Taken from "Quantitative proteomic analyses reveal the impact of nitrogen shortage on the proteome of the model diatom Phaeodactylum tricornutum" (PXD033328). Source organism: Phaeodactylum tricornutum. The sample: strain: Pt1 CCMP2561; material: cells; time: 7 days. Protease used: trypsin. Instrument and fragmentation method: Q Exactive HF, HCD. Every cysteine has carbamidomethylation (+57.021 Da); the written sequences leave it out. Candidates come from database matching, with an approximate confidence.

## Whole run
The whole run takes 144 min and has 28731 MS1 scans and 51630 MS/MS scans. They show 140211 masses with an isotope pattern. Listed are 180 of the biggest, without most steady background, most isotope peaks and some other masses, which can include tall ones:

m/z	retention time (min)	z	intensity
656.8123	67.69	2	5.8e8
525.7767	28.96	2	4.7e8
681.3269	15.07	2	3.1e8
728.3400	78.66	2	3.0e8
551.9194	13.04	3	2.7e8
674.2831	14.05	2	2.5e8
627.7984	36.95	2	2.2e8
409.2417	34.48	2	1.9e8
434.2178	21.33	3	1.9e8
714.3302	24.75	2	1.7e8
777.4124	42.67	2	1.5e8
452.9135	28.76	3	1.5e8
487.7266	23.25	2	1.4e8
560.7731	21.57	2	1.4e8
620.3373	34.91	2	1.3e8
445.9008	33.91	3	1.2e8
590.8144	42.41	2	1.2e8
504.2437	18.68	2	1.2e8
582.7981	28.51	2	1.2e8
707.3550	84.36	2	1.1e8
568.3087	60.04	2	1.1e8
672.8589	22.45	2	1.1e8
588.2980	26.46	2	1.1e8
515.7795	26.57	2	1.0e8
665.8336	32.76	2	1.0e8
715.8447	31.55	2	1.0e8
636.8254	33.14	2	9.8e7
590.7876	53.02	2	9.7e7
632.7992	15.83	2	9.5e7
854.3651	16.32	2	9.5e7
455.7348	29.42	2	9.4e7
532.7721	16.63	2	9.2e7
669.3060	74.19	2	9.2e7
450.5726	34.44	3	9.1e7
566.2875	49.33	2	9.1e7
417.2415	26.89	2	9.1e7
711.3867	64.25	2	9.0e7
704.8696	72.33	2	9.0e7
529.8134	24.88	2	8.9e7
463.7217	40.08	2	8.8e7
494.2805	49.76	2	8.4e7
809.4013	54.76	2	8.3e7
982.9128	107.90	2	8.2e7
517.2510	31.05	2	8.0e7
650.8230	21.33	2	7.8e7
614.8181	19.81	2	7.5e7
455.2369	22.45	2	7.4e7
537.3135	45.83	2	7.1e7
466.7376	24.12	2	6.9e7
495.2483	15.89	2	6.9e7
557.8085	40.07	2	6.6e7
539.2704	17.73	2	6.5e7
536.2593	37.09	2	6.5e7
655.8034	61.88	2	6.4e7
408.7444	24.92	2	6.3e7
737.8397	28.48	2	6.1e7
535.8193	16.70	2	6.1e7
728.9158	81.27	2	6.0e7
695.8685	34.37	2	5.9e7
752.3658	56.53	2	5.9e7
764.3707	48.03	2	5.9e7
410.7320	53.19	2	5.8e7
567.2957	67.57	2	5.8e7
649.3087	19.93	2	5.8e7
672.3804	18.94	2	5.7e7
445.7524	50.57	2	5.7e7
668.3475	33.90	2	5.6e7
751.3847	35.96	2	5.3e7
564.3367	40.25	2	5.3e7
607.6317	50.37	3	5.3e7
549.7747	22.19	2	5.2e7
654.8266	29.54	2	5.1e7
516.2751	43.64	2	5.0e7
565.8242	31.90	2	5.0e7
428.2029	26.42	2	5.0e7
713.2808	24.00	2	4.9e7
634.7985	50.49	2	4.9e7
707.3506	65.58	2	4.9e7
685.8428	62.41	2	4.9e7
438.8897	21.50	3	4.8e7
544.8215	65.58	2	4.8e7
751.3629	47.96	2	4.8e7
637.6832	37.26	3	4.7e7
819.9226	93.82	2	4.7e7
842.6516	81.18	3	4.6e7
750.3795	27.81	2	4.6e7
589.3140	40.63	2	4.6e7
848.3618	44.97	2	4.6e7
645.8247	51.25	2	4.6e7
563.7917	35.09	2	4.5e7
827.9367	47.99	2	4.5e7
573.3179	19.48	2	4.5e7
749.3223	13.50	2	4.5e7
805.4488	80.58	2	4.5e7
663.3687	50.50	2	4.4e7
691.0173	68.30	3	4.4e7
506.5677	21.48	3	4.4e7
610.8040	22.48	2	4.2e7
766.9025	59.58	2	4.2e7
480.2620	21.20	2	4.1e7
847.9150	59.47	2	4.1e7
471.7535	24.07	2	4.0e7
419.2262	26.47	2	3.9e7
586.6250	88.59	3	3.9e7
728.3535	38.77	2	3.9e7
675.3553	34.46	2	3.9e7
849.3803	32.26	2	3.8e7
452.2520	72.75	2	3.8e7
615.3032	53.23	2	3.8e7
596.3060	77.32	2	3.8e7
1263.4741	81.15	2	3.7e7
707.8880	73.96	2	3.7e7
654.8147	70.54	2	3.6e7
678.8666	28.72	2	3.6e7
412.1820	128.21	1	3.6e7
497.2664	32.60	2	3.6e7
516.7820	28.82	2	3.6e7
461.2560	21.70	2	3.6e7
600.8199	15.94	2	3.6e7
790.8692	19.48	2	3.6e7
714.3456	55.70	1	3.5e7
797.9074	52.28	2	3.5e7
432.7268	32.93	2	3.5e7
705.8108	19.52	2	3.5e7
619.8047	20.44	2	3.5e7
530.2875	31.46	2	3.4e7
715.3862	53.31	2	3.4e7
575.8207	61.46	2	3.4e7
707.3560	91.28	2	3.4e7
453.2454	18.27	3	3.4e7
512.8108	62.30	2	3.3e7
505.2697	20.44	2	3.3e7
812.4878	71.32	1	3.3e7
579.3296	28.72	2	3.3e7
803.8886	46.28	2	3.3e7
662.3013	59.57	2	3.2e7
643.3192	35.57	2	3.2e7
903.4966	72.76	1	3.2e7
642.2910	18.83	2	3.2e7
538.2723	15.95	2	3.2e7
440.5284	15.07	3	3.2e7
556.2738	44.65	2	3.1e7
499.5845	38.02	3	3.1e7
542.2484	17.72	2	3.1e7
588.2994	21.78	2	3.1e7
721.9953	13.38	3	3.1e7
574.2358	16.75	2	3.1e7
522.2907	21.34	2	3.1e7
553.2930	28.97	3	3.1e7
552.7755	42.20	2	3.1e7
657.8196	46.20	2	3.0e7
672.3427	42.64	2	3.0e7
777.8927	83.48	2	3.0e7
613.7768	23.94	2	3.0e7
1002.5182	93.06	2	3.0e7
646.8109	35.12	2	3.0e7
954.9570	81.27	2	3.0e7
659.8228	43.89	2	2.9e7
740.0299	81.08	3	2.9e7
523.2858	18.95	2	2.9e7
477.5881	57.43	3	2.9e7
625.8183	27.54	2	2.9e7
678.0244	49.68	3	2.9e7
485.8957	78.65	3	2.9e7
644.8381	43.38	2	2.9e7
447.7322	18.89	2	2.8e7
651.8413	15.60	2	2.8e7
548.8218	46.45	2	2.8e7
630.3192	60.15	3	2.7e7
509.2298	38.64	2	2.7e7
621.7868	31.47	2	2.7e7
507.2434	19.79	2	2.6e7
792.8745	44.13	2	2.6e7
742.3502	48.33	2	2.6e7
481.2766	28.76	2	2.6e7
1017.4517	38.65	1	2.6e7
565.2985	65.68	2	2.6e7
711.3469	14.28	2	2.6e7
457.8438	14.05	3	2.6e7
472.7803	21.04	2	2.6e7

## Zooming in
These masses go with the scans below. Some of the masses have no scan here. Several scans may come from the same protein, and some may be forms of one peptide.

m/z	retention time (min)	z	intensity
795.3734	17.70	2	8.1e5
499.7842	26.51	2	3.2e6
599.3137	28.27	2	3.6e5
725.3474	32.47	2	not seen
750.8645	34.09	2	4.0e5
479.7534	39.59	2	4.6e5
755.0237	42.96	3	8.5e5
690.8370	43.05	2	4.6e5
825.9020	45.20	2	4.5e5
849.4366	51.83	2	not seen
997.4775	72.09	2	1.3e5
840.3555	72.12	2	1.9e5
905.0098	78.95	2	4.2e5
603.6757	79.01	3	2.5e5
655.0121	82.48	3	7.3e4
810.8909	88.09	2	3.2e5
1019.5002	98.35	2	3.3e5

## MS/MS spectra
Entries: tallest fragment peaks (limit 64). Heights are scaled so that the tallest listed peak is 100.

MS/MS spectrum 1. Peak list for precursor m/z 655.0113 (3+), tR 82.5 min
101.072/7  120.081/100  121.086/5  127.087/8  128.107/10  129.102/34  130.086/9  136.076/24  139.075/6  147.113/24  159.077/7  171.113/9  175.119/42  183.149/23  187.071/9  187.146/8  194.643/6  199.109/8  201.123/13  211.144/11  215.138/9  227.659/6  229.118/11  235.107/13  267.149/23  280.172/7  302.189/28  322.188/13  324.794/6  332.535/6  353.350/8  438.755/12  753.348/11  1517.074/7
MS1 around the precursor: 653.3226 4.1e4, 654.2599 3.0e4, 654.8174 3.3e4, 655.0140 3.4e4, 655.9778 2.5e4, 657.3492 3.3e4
Top candidate: none found

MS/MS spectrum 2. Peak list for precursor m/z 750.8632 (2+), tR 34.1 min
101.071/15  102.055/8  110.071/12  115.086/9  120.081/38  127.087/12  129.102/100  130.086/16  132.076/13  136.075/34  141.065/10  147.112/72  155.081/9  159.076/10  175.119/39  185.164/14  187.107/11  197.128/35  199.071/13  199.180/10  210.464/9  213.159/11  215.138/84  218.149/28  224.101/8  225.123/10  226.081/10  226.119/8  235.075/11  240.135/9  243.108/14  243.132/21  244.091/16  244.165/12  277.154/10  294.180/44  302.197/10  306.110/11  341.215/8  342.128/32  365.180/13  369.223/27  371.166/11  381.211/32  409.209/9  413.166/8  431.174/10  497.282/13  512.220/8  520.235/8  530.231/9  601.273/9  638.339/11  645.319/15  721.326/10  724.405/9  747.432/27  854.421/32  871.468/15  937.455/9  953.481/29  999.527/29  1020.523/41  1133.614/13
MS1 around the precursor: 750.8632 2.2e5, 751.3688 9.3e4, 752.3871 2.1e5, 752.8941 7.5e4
Top candidate: EIASM(ox)VSEGSIYAK - 90%
Source protein: Regulatory proteasome non-atpase subunit 5 (RPN5, B7FQA9)
Assigned peaks:
129.102 y1-H2O+
215.138 a2+
147.112 y1+
136.075 Y immonium
381.211 y3+
854.421 y8+
953.481 y9+
218.149 y2+
243.132 b2+
130.086 y1-NH3+
306.110 internal ASM(ox)
225.123 b2-H2O+
102.055 a1+

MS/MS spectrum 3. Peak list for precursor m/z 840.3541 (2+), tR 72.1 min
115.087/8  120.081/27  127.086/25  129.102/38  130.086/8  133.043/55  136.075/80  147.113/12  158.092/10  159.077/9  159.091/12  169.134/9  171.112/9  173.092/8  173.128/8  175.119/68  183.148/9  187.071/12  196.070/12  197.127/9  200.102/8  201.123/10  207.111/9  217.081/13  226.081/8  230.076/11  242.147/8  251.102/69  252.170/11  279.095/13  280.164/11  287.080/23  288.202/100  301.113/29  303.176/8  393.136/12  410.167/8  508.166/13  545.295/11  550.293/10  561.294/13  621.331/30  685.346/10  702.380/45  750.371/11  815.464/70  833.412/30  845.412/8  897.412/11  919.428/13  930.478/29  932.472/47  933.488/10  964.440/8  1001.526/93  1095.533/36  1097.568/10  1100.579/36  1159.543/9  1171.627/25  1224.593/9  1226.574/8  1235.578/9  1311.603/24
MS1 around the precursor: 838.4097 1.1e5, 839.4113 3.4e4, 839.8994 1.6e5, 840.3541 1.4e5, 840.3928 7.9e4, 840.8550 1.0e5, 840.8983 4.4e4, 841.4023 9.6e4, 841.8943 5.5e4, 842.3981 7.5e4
Top candidate: GSCSEYVM(ox)EAFDLR - 90%
Source protein: Electron transfer flavoprotein-ubiquinone oxidoreductase (PHATRDRAFT_42245, B7G8C3)
Assigned peaks:
288.202 y2+
136.075 Y immonium
175.119 y1+
133.043 C(cam) immonium
833.412 y7-CH4SO+
621.331 y5+
120.081 F immonium
287.080 b3-H2O+
750.371 y6+
897.412 y7+
158.092 y1-NH3+
550.293 y4+
1159.543 y9+
1224.593 y10-CH4SO+

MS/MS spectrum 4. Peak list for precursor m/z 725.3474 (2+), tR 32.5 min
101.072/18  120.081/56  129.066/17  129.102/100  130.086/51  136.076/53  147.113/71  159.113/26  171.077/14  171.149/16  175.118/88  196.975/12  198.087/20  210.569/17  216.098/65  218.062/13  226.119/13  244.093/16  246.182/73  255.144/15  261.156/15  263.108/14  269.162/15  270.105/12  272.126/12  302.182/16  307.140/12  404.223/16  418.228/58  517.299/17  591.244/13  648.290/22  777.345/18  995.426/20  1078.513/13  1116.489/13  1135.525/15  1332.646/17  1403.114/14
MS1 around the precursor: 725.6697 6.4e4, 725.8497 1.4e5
Top candidate: AGSVDQM(ox)DLVGDVK - 99%
Source protein: ribose-phosphate diphosphokinase (PHATRDRAFT_32326, B7FQV1)
Assigned peaks:
129.102 y1-H2O+
246.182 y2+
147.113 y1+
216.098 b3+
418.228 y4+
130.086 y1-NH3+
198.087 b3-H2O+
101.072 a2+
129.066 b2+
517.299 y5+
1135.525 y10+
272.126 internal VGD

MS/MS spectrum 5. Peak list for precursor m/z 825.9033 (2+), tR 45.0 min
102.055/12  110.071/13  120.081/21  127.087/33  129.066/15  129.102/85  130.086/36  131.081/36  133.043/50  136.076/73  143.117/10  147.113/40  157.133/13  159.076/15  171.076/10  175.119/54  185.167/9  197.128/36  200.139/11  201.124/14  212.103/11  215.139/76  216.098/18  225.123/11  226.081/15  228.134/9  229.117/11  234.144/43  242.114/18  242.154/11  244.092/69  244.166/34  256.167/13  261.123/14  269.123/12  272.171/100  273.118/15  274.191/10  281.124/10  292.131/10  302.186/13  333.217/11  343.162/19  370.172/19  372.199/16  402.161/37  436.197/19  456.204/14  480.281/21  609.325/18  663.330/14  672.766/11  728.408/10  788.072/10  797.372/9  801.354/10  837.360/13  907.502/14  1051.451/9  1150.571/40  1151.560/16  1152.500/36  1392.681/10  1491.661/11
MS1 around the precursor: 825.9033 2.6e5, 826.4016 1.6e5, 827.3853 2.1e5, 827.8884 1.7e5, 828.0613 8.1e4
Top candidate: SANEVDQANIEFVSK - 99%
Source protein: DUF1995 domain-containing protein (PHATRDRAFT_45117, B7FWI5)
Assigned peaks:
129.102 y1-H2O+
234.144 y2+
1150.571 y10+
147.113 y1+
402.161 b4+
131.081 a2+
130.086 y1-NH3+
480.281 y4+
120.081 F immonium
343.162 internal NEV
609.325 y5+
159.076 b2+
273.118 b3+
102.055 E immonium
333.217 y3+

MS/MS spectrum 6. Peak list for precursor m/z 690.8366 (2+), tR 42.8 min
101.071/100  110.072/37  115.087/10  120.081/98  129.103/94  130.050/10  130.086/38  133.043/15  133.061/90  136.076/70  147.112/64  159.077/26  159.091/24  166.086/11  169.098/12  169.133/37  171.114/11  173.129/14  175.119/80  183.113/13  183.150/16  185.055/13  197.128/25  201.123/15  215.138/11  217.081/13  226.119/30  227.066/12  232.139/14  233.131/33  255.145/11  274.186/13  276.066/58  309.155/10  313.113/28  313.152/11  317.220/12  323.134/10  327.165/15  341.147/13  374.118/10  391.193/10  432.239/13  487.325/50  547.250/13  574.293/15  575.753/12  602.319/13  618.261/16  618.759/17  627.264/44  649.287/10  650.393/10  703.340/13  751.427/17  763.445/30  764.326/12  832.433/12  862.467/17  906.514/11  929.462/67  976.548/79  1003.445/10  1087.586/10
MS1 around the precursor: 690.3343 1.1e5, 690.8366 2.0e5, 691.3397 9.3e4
Top candidate: DCQPQTYGLGLK via the M+1 peak - 99%
Source protein: Electron transfer flavoprotein-ubiquinone oxidoreductase (PHATRDRAFT_42245, B7G8C3)
Assigned peaks:
101.071 Q immonium
129.103 y1-H2O+
976.548 y9+
136.076 Y immonium
147.112 y1+
276.066 b2+
487.325 y5+
130.086 y1-NH3+
862.467 y8-NH3+
751.427 y7+
327.165 internal PQT
133.043 C(cam) immonium
547.250 internal PQTYG
317.220 y3+
309.155 internal PQT-H2O
650.393 y6+
1087.586 y10-NH3+

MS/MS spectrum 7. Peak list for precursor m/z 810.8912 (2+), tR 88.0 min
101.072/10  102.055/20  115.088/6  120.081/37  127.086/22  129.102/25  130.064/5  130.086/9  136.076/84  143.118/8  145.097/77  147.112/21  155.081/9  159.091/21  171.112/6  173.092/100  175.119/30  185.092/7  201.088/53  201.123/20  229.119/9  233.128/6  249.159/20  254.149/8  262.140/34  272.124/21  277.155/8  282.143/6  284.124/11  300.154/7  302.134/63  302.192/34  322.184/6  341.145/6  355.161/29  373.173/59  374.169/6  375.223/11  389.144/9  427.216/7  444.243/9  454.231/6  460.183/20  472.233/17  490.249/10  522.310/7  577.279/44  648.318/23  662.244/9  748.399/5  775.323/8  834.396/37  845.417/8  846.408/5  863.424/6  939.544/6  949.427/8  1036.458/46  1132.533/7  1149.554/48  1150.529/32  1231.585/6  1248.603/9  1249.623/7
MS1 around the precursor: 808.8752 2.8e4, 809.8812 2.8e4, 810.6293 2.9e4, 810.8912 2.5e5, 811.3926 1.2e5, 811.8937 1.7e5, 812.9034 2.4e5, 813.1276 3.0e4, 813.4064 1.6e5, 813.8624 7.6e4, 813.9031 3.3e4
Top candidate: TAEAVLSDWASDIDK - 99%
Source protein: Regulatory proteasome non-atpase subunit 5 (RPN5, B7FQA9)
Assigned peaks:
173.092 b2+
145.097 a2+
302.134 b3+
373.173 b4+
201.088 internal AE
1149.554 y10+
1036.458 y9+
577.279 y5+
834.396 y7+
262.140 y2+
355.161 b4-H2O+
129.102 y1-H2O+
648.318 y6+
159.091 W immonium
272.124 internal AEA
147.112 y1+
102.055 E immonium
460.183 internal SDWA
201.123 internal LS
472.233 b5+
284.124 b3-H2O+
375.223 y3+
490.249 y4+
155.081 b2-H2O+
389.144 internal SDW
229.119 internal DI
130.086 y1-NH3+
1248.603 y11+
444.243 a5+
949.427 y8+
143.118 internal AV-CO
300.154 internal EAV
454.231 b5-H2O+
171.112 internal AV
1231.585 y11-NH3+
282.143 internal EAV-H2O

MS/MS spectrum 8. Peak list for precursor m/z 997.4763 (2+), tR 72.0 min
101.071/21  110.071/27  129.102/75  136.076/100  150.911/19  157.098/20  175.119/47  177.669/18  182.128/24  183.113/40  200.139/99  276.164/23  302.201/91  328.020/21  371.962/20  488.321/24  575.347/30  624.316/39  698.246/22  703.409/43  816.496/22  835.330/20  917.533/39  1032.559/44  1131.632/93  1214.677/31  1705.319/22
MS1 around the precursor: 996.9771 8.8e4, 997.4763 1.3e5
Top candidate: QVGDEDAM(ox)VDTIQSLVTR via the M+1 peak - 75%; or Q(deam)VGDEDAM(ox)VDTIQSLVTR - 25%
A deamidated peptide is hard to tell from a heavier isotope of the unmodified one.
Source protein: Regulatory proteasome non-atpase subunit 5 (RPN5, B7FQA9)
Assigned peaks under the best match:
200.139 a2+
1131.632 y10+
129.102 internal VG-CO
175.119 y1+
1032.559 y9+
703.409 y6+
917.533 y8+
1214.677 y11-CH4SO+
575.347 y5+
488.321 y4+
276.164 y2+
816.496 y7+
101.071 a1+
157.098 internal VG

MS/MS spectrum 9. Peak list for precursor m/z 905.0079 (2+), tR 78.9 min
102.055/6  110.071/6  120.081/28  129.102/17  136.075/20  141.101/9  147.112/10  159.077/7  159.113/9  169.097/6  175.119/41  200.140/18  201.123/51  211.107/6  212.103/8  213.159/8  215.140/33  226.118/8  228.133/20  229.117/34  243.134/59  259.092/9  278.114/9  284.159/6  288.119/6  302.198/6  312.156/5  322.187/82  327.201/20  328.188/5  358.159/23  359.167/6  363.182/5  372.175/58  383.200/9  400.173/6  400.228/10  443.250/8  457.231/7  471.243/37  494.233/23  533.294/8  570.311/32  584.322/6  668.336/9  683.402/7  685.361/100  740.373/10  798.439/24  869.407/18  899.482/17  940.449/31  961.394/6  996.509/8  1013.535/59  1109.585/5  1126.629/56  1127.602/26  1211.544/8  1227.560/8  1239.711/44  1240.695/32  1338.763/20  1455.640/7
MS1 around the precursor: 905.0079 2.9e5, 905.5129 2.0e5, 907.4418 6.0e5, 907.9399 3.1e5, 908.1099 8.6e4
Top candidate: LEEVVILNTIPTSPQR - 99%
Source protein: ribose-phosphate diphosphokinase (PHATRDRAFT_32326, B7FQV1)
Assigned peaks:
685.361 y6+
243.134 b2+
1013.535 y9+
372.175 b3+
1126.629 y10+
201.123 internal EV-CO
1239.711 y11+
175.119 y1+
471.243 b4+
229.117 internal EV
215.140 a2+
570.311 b5+
798.439 y7+
358.159 internal EEV
1338.763 y12+
228.133 internal LN
200.140 internal LN-CO
899.482 y8+
400.228 y3+
668.336 y6-NH3+
259.092 internal EE
383.200 y3-NH3+
226.118 internal PQ
213.159 internal VI
996.509 y9-NH3+
443.250 a4+
683.402 b6+
457.231 internal EEVV
102.055 E immonium
211.107 internal EV-H2O
1109.585 y10-NH3+
328.188 internal EVV

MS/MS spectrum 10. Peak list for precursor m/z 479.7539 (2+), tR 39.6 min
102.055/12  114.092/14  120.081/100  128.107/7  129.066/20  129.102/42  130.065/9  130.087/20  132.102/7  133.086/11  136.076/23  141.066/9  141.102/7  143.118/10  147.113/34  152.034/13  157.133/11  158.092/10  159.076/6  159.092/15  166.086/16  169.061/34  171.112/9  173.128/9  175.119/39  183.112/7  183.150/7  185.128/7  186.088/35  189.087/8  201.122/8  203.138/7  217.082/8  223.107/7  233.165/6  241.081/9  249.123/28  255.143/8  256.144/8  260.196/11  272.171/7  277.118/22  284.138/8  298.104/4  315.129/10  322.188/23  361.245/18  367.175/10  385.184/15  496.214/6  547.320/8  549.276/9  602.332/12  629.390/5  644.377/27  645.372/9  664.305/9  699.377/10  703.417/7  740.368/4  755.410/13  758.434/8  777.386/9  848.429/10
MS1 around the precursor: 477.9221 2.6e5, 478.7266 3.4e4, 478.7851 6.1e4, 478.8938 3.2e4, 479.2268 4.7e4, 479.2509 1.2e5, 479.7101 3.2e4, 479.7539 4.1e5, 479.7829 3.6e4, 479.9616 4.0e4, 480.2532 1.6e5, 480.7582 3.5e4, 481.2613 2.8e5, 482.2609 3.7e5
Top candidate: GQEPWTLK - 95%
Source protein: Electron transfer flavoprotein-ubiquinone oxidoreductase (PHATRDRAFT_42245, B7G8C3)
Assigned peaks:
129.102 y1-H2O+
186.088 b2+
147.113 y1+
169.061 b2-NH3+
644.377 y5+
130.087 y1-NH3+
361.245 y3+
385.184 internal PWT
159.092 W immonium
755.410 y6-H2O+
102.055 E immonium
260.196 y2+
158.092 a2+
367.175 internal PWT-H2O
315.129 b3+
547.320 y4+
298.104 b3-NH3+

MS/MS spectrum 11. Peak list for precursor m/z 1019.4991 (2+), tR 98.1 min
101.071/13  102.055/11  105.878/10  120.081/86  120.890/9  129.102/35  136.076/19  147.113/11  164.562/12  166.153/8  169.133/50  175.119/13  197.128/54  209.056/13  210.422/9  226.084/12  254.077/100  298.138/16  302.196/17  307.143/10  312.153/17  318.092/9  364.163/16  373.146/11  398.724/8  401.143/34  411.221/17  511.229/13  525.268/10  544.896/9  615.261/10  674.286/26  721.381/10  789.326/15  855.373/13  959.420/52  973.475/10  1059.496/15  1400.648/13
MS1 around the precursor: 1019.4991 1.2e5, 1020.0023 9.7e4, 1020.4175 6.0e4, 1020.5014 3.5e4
Top candidate: VPVDNLDGGIVGLDYFGCK - 99%
Source protein: ribose-phosphate diphosphokinase (PHATRDRAFT_32326, B7FQV1)
Assigned peaks:
120.081 F immonium
197.128 b2+
959.420 y8+
169.133 a2+
129.102 y1-H2O+
674.286 y5+
136.076 Y immonium
312.153 internal PVD
411.221 b4+
364.163 y3+
789.326 y6+
511.229 y4+
1400.648 y13+
147.113 y1+
307.143 y2+
525.268 b5+

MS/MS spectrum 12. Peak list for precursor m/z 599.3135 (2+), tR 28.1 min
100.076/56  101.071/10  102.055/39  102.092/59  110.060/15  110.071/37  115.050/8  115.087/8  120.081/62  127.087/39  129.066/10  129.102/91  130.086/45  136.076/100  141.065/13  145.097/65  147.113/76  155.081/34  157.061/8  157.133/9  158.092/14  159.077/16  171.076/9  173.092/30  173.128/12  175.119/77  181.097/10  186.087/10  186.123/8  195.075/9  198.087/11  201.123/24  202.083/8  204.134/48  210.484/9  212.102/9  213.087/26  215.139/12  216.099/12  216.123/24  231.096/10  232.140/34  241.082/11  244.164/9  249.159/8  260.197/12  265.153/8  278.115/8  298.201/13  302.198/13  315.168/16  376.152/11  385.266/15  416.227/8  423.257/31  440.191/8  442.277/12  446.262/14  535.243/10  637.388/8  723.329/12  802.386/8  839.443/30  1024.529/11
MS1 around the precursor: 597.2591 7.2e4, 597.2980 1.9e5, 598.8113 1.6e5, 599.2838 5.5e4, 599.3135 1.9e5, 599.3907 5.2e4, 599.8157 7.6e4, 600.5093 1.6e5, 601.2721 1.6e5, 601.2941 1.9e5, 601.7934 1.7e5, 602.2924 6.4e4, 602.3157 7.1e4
Top candidate: ATGGADSTIYLK via the M+1 peak - 99%
Source protein: DUF1995 domain-containing protein (PHATRDRAFT_45117, B7FWI5)
Assigned peaks:
136.076 Y immonium
129.102 y1-H2O+
147.113 y1+
145.097 a2+
130.086 y1-NH3+
155.081 b2-H2O+
423.257 y3+
839.443 y7+
173.092 b2+
216.099 internal TGG
260.197 y2+
1024.529 y10+
198.087 internal TGG-H2O
186.087 internal GGA
212.102 b3-H2O+
637.388 y5+

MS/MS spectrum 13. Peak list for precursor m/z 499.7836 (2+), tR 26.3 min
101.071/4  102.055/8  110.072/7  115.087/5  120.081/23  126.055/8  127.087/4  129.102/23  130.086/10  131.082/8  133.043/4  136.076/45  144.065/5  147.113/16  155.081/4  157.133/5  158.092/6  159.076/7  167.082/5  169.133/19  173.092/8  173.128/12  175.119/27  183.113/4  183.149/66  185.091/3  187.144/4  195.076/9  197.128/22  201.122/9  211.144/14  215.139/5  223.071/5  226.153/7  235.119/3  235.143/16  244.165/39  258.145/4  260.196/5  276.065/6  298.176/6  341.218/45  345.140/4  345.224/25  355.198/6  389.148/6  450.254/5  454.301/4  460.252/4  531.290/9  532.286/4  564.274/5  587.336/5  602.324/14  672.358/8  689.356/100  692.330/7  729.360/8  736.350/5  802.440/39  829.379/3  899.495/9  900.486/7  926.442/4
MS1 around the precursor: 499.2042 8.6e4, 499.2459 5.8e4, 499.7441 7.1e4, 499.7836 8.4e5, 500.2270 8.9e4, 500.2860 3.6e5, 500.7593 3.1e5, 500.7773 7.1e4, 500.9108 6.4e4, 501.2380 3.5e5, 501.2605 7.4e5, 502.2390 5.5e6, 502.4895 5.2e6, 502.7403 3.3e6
Top candidate: VPISAADVAR - 99%
Source protein: ribose-phosphate diphosphokinase (PHATRDRAFT_32326, B7FQV1)
Assigned peaks:
689.356 y7+
802.440 y8+
175.119 y1+
345.224 y3+
197.128 b2+
169.133 a2+
602.324 y6+
531.290 y5+
899.495 y9+
158.092 y1-NH3+
298.176 internal PIS
450.254 y9++
460.252 y4+
345.140 internal SAAD

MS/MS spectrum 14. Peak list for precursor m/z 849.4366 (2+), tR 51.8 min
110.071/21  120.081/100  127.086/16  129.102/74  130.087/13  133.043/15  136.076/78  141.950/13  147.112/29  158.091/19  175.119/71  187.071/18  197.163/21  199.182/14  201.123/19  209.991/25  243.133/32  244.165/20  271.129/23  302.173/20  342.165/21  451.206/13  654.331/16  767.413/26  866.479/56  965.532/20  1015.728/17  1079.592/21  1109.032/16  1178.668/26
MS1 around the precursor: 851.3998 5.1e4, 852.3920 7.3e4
Top candidate: FADGEVNVVIHENVR - 90%
Source protein: ribose-phosphate diphosphokinase (PHATRDRAFT_32326, B7FQV1)
Assigned peaks:
120.081 F immonium
175.119 y1+
866.479 y7+
1178.668 y10+
767.413 y6+
1079.592 y9+
110.071 H immonium
158.091 y1-NH3+
187.071 internal AD
654.331 y5+

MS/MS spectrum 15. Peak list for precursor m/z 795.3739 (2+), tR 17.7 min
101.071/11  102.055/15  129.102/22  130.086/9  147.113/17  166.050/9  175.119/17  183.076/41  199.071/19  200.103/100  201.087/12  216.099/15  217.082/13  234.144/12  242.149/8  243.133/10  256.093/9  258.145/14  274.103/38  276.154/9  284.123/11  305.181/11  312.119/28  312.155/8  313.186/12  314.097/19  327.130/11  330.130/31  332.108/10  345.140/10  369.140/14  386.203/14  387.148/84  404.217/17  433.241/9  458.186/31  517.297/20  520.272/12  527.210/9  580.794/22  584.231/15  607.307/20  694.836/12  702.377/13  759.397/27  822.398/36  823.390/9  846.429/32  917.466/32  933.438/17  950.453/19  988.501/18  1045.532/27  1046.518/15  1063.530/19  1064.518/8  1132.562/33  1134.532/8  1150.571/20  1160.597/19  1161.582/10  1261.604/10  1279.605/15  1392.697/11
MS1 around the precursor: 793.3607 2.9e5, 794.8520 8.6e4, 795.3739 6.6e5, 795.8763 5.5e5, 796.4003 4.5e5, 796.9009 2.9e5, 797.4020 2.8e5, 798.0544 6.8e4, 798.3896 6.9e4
Top candidate: (ac)-ASEGASGAASGGQLQEK - 99%
Source protein: Regulatory proteasome non-atpase subunit 5 (RPN5, B7FQA9)
Assigned peaks:
200.103 internal GAA
387.148 b4+
183.076 b2-H2O+
274.103 internal SEG
1132.562 y12+
917.466 y9+
846.429 y8+
330.130 b3+
458.186 b5+
312.119 b3-H2O+
759.397 y7+
1045.532 y11+
129.102 y1-H2O+
517.297 y4+
199.071 internal SE-H2O
988.501 y10+
404.217 y3+
147.113 y1+
216.099 internal GAS
584.231 b7-H2O+
102.055 E immonium
369.140 b4-H2O+
258.145 y2-H2O+
386.203 y3-H2O+
702.377 y6+
217.082 internal SE
201.087 b2+
101.071 Q immonium
345.140 internal SEGA
527.210 b6-H2O+
256.093 internal SEG-H2O
276.154 y2+
130.086 y1-NH3+
242.149 internal QL

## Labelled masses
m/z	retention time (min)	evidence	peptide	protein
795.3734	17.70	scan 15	(ac)-ASEGASGAASGGQLQEK	RPN5
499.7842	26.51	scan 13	VPISAADVAR	ribose-phosphate diphosphokinase (B7FQV1)
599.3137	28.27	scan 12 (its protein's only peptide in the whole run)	ATGGADSTIYLK via the M+1 peak	DUF1995 domain-containing protein (B7FWI5) (rests on one peptide)
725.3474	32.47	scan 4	AGSVDQM(ox)DLVGDVK	ribose-phosphate diphosphokinase (B7FQV1)
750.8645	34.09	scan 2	EIASM(ox)VSEGSIYAK	RPN5
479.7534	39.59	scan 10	GQEPWTLK	Electron transfer flavoprotein-ubiquinone oxidoreductase (B7G8C3)
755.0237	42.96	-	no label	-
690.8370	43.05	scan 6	DCQPQTYGLGLK via the M+1 peak	Electron transfer flavoprotein-ubiquinone oxidoreductase (B7G8C3)
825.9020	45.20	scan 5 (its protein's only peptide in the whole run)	SANEVDQANIEFVSK	DUF1995 domain-containing protein (B7FWI5) (rests on one peptide)
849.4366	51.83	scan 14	FADGEVNVVIHENVR	ribose-phosphate diphosphokinase (B7FQV1)
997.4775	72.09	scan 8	QVGDEDAM(ox)VDTIQSLVTR via the M+1 peak (uncertain)	RPN5
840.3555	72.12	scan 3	GSCSEYVM(ox)EAFDLR	Electron transfer flavoprotein-ubiquinone oxidoreductase (B7G8C3)
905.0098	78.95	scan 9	LEEVVILNTIPTSPQR	ribose-phosphate diphosphokinase (B7FQV1)
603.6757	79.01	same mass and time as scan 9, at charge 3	LEEVVILNTIPTSPQR	ribose-phosphate diphosphokinase (B7FQV1)
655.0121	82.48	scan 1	no label	-
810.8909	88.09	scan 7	TAEAVLSDWASDIDK	RPN5
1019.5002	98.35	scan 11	VPVDNLDGGIVGLDYFGCK	ribose-phosphate diphosphokinase (B7FQV1)

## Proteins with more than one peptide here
- Scans 2, 7, 8 and 15: 4 peptides of Regulatory proteasome non-atpase subunit 5 (RPN5, B7FQA9). These scans cover residues 2-18, 77-94, 395-408 and 423-437 of its 457 residues.
- Scans 3, 6 and 10: 3 peptides of Electron transfer flavoprotein-ubiquinone oxidoreductase (PHATRDRAFT_42245, B7G8C3). These scans cover residues 199-212, 214-225 and 436-443 of its 575 residues.
- Scans 4, 9, 11, 13 and 14: 5 peptides of ribose-phosphate diphosphokinase (PHATRDRAFT_32326, B7FQV1). These scans cover residues 23-37, 93-102, 130-148, 194-207 and 261-276 of its 309 residues.
- Scans 5 and 12: 2 peptides of DUF1995 domain-containing protein (PHATRDRAFT_45117, B7FWI5). These scans cover residues 100-114 and 149-160 of its 291 residues.